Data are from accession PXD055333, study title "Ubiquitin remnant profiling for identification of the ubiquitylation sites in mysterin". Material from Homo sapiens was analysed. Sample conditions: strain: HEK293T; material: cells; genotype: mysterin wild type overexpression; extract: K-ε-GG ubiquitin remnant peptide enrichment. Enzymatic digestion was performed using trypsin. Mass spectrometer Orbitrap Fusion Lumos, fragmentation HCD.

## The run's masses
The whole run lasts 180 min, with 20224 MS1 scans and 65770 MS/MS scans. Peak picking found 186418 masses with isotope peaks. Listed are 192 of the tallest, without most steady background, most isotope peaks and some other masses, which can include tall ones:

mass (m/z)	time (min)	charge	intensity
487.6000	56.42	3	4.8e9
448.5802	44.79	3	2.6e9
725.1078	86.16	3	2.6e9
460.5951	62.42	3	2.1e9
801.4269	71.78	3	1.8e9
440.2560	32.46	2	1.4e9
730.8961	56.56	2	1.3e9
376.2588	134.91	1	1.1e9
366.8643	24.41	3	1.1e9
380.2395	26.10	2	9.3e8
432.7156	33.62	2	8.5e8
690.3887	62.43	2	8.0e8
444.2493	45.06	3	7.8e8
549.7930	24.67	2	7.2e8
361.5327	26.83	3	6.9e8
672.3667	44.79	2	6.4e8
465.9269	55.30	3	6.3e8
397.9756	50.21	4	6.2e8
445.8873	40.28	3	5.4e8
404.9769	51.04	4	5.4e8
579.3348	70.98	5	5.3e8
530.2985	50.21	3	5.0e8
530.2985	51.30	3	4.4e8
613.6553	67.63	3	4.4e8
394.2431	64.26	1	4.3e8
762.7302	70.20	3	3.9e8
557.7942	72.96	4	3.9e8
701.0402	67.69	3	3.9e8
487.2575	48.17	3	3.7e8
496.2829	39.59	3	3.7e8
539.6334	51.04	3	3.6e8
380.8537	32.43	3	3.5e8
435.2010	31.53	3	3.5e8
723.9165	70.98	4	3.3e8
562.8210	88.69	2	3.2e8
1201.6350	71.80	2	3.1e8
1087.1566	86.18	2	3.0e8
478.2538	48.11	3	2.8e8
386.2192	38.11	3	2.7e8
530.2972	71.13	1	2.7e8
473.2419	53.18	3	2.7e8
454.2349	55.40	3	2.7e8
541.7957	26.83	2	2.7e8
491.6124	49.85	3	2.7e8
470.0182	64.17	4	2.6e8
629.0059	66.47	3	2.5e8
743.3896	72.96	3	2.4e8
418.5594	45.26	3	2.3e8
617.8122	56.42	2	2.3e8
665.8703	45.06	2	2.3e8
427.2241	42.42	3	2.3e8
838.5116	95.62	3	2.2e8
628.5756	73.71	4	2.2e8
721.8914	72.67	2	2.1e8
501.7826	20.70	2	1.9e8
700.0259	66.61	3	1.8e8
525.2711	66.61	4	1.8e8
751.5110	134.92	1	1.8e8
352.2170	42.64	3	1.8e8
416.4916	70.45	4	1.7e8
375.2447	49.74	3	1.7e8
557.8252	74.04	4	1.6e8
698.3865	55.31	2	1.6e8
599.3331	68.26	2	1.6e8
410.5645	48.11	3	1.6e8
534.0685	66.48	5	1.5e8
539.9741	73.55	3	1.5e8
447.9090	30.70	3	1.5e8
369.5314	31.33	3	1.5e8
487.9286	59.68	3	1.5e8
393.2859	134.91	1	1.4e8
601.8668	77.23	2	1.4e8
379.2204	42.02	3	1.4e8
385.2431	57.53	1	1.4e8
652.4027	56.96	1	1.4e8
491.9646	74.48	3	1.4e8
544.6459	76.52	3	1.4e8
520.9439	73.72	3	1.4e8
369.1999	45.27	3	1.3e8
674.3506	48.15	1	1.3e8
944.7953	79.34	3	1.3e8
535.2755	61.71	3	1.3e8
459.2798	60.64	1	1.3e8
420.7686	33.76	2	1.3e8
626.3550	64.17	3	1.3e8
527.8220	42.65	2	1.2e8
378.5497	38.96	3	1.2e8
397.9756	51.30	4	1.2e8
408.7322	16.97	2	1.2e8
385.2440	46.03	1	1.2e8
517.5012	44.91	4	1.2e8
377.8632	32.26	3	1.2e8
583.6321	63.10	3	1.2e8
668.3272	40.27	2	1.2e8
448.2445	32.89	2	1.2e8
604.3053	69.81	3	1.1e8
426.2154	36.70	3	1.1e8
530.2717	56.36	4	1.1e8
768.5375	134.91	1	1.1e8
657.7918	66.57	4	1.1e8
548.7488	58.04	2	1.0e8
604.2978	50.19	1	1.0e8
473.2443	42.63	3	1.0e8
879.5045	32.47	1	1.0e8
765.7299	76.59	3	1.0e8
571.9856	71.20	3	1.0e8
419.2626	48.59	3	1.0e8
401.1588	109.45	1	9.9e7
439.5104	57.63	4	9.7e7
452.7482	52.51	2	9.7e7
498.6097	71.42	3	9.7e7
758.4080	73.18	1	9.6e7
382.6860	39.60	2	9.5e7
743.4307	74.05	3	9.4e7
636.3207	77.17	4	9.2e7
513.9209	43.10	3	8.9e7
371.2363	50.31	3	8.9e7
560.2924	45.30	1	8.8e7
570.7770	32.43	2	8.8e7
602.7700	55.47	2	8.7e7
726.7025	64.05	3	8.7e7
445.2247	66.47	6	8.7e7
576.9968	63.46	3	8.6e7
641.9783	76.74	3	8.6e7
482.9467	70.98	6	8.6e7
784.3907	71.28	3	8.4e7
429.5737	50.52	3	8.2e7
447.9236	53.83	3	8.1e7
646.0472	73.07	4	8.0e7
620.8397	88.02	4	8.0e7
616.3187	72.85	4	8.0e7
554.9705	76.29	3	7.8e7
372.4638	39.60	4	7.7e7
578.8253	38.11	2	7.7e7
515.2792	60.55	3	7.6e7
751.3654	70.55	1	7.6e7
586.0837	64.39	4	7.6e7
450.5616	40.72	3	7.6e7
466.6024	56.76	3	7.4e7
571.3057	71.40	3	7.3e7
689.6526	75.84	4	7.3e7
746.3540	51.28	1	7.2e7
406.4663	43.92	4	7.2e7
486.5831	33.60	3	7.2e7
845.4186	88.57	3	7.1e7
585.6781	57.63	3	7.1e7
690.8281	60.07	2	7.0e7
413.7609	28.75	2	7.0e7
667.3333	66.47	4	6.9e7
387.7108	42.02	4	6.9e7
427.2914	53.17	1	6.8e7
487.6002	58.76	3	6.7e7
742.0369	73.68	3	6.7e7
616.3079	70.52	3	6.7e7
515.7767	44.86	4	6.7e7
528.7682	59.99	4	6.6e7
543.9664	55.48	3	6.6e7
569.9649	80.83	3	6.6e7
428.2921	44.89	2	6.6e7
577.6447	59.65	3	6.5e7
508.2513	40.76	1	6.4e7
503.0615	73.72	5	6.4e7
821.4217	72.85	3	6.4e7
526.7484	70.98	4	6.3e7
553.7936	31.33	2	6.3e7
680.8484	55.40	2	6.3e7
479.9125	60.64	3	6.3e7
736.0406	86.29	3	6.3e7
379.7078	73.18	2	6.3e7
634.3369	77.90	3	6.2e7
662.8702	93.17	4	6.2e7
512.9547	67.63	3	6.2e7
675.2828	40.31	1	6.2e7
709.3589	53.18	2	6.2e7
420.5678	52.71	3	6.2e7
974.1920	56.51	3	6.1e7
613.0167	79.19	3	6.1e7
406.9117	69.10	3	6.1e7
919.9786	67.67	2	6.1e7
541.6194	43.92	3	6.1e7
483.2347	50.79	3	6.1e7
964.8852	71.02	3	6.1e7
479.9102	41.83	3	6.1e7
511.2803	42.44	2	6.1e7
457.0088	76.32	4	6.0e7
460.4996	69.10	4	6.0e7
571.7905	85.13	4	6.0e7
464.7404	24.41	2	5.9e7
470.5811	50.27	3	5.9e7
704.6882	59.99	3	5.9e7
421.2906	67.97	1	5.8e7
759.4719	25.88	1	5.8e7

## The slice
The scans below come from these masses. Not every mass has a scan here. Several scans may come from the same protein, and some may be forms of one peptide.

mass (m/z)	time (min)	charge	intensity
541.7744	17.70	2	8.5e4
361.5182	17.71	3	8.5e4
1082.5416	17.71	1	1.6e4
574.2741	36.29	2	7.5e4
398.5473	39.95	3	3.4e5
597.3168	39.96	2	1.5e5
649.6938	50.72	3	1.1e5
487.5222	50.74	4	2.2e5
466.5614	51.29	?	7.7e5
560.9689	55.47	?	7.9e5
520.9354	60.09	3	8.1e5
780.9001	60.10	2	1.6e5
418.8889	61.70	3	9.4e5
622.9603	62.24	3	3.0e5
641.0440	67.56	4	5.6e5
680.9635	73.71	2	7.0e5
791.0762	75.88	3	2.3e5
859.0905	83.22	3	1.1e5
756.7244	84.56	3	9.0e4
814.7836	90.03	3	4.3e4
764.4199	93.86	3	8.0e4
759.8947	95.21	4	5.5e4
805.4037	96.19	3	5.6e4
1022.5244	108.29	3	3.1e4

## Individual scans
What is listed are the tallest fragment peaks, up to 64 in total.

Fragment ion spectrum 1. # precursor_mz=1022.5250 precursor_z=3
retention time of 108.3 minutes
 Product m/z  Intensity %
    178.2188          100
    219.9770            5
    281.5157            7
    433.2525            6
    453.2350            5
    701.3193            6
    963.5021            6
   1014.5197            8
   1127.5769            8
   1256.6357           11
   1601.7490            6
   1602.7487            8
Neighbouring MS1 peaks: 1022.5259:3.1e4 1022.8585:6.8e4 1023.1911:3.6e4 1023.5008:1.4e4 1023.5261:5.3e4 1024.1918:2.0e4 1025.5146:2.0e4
Peak labels: y5 = 701.3193, y8 = 1014.5197, y9 = 1127.5769, y10 = 1256.6357, y13 = 1601.7490, y13 M+1 = 1602.7487
First choice: TDLK[GG]QGLN[Deamidated]GVPILSEEELSLLDEFYK
Posterior probability: 55%
Alternative assignments: none

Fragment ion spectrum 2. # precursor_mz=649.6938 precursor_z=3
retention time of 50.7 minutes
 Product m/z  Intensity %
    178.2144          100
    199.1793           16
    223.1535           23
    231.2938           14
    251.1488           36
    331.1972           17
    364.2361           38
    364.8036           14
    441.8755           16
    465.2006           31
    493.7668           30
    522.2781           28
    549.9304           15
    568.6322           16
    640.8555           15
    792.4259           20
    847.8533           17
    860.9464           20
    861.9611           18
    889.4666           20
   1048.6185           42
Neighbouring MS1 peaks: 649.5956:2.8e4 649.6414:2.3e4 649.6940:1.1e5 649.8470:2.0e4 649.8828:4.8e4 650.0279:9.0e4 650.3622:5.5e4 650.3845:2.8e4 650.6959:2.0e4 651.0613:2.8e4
Peak labels: a2 = 199.1793, y3 = 331.1972, b3 = 364.2361, y8++ = 493.7668, y9++ = 522.2781, y14++ = 792.4259, y15++ = 860.9464, y7 = 889.4666
First choice: ILHLLGQEGPK[GG]TTNPSK
Posterior probability: 85%
Alternative assignments: none

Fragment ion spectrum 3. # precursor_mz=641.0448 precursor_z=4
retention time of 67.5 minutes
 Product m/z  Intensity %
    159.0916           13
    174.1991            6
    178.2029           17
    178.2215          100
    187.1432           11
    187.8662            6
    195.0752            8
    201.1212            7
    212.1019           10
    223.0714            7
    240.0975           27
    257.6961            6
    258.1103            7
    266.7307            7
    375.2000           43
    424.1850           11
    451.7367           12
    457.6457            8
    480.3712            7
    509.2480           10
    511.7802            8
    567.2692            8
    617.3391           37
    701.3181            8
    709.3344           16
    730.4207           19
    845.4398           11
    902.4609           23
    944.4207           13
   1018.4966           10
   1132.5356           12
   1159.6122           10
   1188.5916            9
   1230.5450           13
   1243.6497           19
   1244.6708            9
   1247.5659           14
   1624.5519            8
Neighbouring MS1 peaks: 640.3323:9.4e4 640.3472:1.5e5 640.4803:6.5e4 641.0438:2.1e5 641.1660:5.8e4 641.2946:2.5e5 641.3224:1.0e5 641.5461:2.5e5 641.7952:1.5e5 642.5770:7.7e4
Peak labels: imm(W) = 159.0916, int TV = 201.1212, b2-H2O = 240.0975, b2 = 258.1103, y4 = 375.2000, y8++ = 451.7367, y9++ = 509.2480, y5 = 617.3391, y18+++ = 701.3181, y13++ = 709.3344, y6 = 730.4207, y7 = 845.4398, y8 = 902.4609, y16++ = 944.4207, y10 = 1132.5356, y11-NH3 = 1230.5450, y11 = 1247.5659
First choice: EQTTVDHFWGLDDDGDLK[GG]GGNK
Posterior probability: 98%
Alternative assignments: none

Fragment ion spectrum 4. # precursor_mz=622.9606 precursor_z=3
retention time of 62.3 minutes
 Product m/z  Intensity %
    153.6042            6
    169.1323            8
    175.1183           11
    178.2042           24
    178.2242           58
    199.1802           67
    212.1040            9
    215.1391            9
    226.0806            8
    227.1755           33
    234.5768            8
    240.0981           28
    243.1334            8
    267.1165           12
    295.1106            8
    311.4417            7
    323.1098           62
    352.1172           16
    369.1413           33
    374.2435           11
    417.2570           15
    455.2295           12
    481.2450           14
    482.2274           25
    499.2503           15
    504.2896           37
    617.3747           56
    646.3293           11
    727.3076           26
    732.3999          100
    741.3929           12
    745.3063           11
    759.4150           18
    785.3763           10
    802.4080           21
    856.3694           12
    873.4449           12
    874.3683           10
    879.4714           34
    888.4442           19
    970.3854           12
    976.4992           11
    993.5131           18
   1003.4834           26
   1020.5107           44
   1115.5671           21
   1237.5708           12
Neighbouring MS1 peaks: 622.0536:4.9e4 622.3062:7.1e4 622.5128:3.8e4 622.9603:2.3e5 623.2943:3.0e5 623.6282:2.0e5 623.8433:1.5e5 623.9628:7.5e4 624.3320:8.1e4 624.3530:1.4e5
Peak labels: y1 = 175.1183, int EL-CO = 215.1391, b2-NH3 = 240.0981, int EL = 243.1334, b3-NH3 = 369.1413, y2 = 417.2570, b4-H2O = 481.2450, b4-NH3 = 482.2274, b4 = 499.2503, y3 = 504.2896, y4 = 617.3747, b6-H2O = 727.3076, y5 = 732.3999, b6 = 745.3063, b7 = 874.3683, y6 = 879.4714, b8-H2O = 970.3854, y7-NH3 = 976.4992, y7 = 993.5131, y9 = 1237.5708
First choice: QQELMDENFDLSK[GG]R
Posterior probability: 99%
Alternative assignments: none

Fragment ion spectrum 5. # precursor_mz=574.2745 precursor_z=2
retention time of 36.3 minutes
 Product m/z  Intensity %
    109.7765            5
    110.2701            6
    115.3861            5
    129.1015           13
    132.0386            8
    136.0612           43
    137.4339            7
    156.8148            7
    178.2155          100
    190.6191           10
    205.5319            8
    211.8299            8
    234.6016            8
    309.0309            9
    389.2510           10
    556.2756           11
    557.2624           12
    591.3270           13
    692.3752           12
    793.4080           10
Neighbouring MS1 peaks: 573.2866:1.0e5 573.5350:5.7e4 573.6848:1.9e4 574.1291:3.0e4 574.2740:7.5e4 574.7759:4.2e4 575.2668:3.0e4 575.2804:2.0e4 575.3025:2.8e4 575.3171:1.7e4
Peak labels: y1-H2O = 129.1015, y2 = 389.2510, y4 = 591.3270, y5 = 692.3752, y6 = 793.4080
First choice: [Gln->pyro-Glu]-QNETTAMK[GG]K
Posterior probability: 98%
Alternative assignments: none

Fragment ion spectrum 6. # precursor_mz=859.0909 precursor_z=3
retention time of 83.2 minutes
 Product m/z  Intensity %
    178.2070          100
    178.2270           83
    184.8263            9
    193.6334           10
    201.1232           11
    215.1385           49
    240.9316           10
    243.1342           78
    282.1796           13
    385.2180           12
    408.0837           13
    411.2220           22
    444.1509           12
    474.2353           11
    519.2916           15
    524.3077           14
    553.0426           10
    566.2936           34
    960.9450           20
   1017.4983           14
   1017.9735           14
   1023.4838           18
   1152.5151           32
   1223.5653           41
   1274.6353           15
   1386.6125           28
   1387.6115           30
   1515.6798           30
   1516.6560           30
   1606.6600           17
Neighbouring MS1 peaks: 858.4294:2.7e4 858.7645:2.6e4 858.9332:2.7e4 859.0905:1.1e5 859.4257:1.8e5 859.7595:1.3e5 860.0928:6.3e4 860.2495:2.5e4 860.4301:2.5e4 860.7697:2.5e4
Peak labels: int LS = 201.1232, a2 = 215.1385, b2 = 243.1342, int LYK[GG] = 519.2916, b5-H2O = 524.3077, y4 = 566.2936, y14++ = 960.9450, y15++ = 1017.4983, y8 = 1023.4838, y9 = 1152.5151, y10 = 1223.5653, y11 = 1386.6125, y11 M+1 = 1387.6115, y12 = 1515.6798
First choice: LELSVLYK[GG]EYAEDDNIYQQK
Posterior probability: 90%
Alternative assignments: none

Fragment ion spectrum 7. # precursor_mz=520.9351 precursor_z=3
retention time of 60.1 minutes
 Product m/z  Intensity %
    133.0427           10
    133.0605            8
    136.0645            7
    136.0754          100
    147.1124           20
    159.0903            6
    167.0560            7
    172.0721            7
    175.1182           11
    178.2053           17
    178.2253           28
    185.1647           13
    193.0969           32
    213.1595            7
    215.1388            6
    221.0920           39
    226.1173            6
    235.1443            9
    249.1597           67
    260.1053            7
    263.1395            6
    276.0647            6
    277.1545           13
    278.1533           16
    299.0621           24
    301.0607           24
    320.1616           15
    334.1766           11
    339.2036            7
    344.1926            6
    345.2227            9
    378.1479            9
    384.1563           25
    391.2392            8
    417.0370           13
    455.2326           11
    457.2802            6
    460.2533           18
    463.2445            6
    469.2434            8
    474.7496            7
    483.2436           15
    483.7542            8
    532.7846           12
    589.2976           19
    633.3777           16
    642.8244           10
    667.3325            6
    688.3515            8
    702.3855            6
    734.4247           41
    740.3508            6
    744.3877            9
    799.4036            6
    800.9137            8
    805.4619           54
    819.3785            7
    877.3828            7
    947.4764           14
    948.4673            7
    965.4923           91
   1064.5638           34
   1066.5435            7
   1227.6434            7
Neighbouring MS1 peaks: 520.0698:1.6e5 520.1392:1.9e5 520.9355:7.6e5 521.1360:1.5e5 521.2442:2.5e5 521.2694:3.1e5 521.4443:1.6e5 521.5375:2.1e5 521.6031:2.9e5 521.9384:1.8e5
Peak labels: imm(C(cam)) = 133.0427, imm(Y) = 136.0754, y1 = 147.1124, int YG-CO = 193.0969, int YG = 221.0920, int YV-CO = 235.1443, a2 = 249.1597, int VC[Carbamidomethyl] = 260.1053, int YV = 263.1395, b2 = 277.1545, y2 = 278.1533, int GYV = 320.1616, b3 = 334.1766, int TK[GG] = 344.1926, int YGY = 384.1563, y3 = 391.2392, int TK[GG]I = 457.2802, y7++ = 483.2436, y8++ = 532.7846, y4 = 633.3777, y10++ = 642.8244, y5 = 734.4247, y6 = 805.4619, y7-H2O = 947.4764, y7-NH3 = 948.4673, y7 = 965.4923, y8 = 1064.5638
First choice: IYGYVC[Carbamidomethyl]ATK[GG]IMK
Posterior probability: 99%
Alternative assignments: none

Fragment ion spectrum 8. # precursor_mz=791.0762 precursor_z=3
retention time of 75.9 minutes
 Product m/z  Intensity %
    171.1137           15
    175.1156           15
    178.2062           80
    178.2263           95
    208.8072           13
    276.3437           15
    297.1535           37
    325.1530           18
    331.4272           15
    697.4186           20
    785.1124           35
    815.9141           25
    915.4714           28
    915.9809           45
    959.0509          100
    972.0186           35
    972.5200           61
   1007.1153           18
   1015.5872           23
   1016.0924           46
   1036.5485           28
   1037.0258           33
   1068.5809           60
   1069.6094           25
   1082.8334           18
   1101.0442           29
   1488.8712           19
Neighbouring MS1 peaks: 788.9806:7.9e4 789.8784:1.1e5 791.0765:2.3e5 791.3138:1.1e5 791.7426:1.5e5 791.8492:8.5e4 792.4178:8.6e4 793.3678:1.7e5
Peak labels: b2 = 171.1137, y14++ = 915.4714, y14++ M+1 = 915.9809, y15++ = 972.0186, y15++ M+1 = 972.5200, y16++ = 1036.5485, y17++ = 1101.0442
First choice: GLEEITVHNKDEVYQILEK[GG]
Posterior probability: 50%
Alternative assignments: GLEEITVHNK[GG]DEVYQILEK, 10%

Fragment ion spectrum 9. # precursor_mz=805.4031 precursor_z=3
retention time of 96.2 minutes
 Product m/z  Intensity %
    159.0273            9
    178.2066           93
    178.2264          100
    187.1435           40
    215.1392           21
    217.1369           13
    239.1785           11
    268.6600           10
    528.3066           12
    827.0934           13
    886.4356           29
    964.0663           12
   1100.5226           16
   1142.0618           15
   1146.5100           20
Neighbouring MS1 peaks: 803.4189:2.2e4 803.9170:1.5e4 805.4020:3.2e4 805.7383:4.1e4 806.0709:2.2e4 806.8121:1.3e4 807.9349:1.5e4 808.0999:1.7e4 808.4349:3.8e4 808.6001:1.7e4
Peak labels: a2 = 187.1435, b2 = 215.1392, y14++ = 886.4356, y18++ = 1100.5226, y9 = 1146.5100
First choice: TLEEAVGNIVK[GG]FLGMHPC[Carbamidomethyl]ER
Posterior probability: 60%
Alternative assignments: none

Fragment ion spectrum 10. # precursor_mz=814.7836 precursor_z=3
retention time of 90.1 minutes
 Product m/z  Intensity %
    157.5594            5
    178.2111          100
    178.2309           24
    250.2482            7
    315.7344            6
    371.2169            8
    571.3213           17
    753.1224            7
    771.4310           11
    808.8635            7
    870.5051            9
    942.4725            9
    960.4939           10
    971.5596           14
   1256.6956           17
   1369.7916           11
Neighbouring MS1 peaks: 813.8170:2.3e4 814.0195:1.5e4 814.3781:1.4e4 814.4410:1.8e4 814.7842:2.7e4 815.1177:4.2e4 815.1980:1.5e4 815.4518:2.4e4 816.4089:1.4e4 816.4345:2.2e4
Peak labels: y5 = 571.3213, y7 = 771.4310, y8 = 870.5051, b8-H2O = 942.4725, b8 = 960.4939, y9 = 971.5596, y12 = 1256.6956, y13 = 1369.7916
First choice: QK[GG]ALNAGYILN[Deamidated]GLTVSIPGLER
Posterior probability: 90%
Alternative assignments: none

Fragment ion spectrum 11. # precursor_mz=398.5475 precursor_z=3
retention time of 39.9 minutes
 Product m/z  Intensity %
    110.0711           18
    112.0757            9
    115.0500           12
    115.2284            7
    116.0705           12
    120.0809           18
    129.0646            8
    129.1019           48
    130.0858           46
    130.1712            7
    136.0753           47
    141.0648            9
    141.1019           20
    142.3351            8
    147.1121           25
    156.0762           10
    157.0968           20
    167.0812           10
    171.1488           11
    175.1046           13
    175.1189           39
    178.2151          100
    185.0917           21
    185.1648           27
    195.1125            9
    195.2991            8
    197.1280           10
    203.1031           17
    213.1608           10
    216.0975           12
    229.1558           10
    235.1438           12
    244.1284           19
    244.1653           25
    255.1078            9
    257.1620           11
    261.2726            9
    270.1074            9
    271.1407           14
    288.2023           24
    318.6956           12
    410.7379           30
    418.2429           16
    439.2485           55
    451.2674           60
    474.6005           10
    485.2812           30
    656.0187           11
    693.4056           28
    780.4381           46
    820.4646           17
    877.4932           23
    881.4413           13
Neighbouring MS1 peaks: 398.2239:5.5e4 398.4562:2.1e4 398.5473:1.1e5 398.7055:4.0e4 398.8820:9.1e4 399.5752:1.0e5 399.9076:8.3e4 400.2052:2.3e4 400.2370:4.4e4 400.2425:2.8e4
Peak labels: imm(Y) = 136.0753, y1 = 175.1189, b2-H2O = 185.0917, b2 = 203.1031, y2 = 288.2023, y6++ = 439.2485, y3 = 451.2674, y4 = 693.4056, y5 = 780.4381, y6 = 877.4932
First choice: TTNPSK[GG]YIR
Posterior probability: 99%
Alternative assignments: none

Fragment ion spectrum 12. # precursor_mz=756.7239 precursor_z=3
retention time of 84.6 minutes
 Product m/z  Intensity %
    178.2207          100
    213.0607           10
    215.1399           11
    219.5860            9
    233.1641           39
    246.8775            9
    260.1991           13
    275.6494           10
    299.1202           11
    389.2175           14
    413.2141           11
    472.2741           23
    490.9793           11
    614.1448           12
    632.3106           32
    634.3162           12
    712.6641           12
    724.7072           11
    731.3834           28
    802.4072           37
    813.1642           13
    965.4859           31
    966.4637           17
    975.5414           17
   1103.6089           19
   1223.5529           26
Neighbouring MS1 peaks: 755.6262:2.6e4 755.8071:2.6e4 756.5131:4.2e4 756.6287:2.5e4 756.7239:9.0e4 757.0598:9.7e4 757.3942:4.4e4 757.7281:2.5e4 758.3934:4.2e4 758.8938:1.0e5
Peak labels: int TI = 215.1399, a2 = 233.1641, y2 = 260.1991, b3 = 389.2175, y4 = 472.2741, y5 = 632.3106, y6 = 731.3834, y7 = 802.4072, y8 = 965.4859, y10 = 1223.5529
First choice: IFQISK[GG]TIEEYAVC[Carbamidomethyl]PDLK
Posterior probability: 90%
Alternative assignments: none

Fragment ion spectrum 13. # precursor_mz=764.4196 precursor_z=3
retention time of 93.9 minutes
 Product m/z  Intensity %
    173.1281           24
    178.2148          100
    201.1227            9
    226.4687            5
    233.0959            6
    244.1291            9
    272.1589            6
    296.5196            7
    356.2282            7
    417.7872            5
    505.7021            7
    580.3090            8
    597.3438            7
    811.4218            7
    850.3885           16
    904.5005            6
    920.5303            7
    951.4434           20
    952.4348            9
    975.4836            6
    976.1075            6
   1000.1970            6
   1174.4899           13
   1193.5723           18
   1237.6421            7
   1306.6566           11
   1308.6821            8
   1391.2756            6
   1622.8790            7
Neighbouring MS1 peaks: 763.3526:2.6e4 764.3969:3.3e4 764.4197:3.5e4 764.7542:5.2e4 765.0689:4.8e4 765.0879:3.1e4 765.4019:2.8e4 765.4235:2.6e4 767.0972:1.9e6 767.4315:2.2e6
Peak labels: a2 = 173.1281, b2 = 201.1227, b3 = 272.1589, y14++ = 811.4218, y8 = 850.3885, y9 = 951.4434, y10 = 1193.5723, y11 = 1306.6566
First choice: SIATLAITTLLK[GG]TGSESSIDR
Posterior probability: 90%
Alternative assignments: none

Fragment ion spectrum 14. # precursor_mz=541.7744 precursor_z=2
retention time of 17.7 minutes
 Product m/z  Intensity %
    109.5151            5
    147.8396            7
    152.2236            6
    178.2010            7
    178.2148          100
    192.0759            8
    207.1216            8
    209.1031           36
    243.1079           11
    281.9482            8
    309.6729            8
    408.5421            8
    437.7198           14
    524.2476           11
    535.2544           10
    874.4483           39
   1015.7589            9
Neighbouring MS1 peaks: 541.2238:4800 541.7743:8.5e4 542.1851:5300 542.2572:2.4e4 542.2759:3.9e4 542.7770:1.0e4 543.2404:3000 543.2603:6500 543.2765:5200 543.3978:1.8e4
Peak labels: b2 = 209.1031, y6++ = 437.7198, y4 = 535.2544, y6 = 874.4483
First choice: AHPK[GG]VC[Carbamidomethyl]EK
Posterior probability: 85%
Alternative assignments: AHPKVC[Carbamidomethyl]EK[GG], 5%

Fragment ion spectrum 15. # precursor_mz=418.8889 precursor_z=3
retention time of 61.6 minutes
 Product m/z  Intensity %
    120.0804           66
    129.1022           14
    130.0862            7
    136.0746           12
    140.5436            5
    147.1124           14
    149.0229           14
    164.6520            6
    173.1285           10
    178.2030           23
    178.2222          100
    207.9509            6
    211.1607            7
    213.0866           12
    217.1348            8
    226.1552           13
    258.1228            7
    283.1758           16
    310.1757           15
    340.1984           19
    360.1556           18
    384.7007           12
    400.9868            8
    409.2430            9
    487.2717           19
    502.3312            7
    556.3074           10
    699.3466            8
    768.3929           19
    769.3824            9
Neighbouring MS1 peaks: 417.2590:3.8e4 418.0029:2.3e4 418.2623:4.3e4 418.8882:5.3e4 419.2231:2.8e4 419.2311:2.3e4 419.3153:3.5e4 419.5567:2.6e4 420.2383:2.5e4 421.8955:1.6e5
Peak labels: imm(F) = 120.0804, y1-H2O = 129.1022, y1-NH3 = 130.0862, imm(Y) = 136.0746, y1 = 147.1124, int PD = 213.0866, y2 = 310.1757, b2 = 340.1984, int FPD = 360.1556, y6++ = 384.7007, y3 = 409.2430, b3 = 487.2717, y4 = 556.3074, b5 = 699.3466, y6 = 768.3929
First choice: K[GG]PFPDFVYK
Posterior probability: 99%
Alternative assignments: none

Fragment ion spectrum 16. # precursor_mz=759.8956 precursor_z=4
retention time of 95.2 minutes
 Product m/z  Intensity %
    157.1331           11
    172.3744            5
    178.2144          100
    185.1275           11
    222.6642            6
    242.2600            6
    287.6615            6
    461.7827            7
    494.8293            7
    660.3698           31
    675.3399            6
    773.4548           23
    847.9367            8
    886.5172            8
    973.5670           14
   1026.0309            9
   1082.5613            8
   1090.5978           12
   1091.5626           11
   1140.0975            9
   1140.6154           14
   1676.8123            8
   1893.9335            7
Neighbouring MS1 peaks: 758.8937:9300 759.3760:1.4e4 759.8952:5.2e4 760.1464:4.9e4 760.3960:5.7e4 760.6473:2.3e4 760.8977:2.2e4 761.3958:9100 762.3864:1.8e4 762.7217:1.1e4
Peak labels: a2 = 157.1331, b2 = 185.1275, y6 = 660.3698, y7 = 773.4548, y9 = 973.5670, y17++ = 1026.0309, y19++ = 1140.0975
First choice: IATEDDLVEMQGYKDK[GG]LSIIGEVLSR
Posterior probability: 30%
Alternative assignments: IATEDDLVEMQGYK[GG]DKLSIIGEVLSR, 25%

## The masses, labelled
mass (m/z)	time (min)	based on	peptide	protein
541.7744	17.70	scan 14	AHPK[GG]VC[Carbamidomethyl]EK (site uncertain)	STAM2
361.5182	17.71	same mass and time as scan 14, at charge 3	AHPK[GG]VC[Carbamidomethyl]EK (site uncertain)	STAM2
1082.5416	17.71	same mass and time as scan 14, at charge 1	AHPK[GG]VC[Carbamidomethyl]EK (site uncertain)	STAM2
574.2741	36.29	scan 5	[Gln->pyro-Glu]-QNETTAMK[GG]K	CALCOCO2
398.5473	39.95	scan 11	TTNPSK[GG]YIR	COPG1
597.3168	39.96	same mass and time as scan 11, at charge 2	TTNPSK[GG]YIR	COPG1
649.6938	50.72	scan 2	ILHLLGQEGPK[GG]TTNPSK	COPG1
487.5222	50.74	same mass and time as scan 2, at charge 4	ILHLLGQEGPK[GG]TTNPSK	COPG1
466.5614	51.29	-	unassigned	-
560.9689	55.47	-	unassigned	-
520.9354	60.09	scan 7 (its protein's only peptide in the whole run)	IYGYVC[Carbamidomethyl]ATK[GG]IMK	CYLD (rests on one peptide)
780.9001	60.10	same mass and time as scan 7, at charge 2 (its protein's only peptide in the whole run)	IYGYVC[Carbamidomethyl]ATK[GG]IMK	CYLD (rests on one peptide)
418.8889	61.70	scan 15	K[GG]PFPDFVYK	DPYSL2
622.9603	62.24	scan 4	QQELMDENFDLSK[GG]R	CALCOCO2
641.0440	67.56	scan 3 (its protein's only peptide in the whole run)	EQTTVDHFWGLDDDGDLK[GG]GGNK	SUN1 (rests on one peptide)
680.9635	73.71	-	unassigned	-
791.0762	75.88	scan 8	GLEEITVHNKDEVYQILEK[GG] (only a guess)	KIF11, if the peptide is right
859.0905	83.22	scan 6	LELSVLYK[GG]EYAEDDNIYQQK	OTUB1
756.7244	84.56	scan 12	IFQISK[GG]TIEEYAVC[Carbamidomethyl]PDLK	PGM1
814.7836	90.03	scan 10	QK[GG]ALNAGYILN[Deamidated]GLTVSIPGLER	COPG1
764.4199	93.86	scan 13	SIATLAITTLLK[GG]TGSESSIDR	COPG1
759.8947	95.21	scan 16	IATEDDLVEMQGYKDK[GG]LSIIGEVLSR (only a guess)	MFN1, if the peptide is right
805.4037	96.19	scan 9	TLEEAVGNIVK[GG]FLGMHPC[Carbamidomethyl]ER (uncertain)	COPG1, if the peptide is right
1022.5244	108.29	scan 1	TDLK[GG]QGLN[Deamidated]GVPILSEEELSLLDEFYK (uncertain)	CAPRIN1, if the peptide is right

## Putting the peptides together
- Scans 2, 10, 11 and 13: 4 peptides of Coatomer subunit gamma-1 (COPG1, Q9Y678). These scans cover residues 339-359, 455-474 and 539-560 of its 874 residues. Scan 9 may belong here too.
- Scans 4 and 5: 2 peptides of Calcium-binding and coiled-coil domain-containing protein 2 (CALCOCO2, Q13137). These scans cover residues 291-313 of its 446 residues.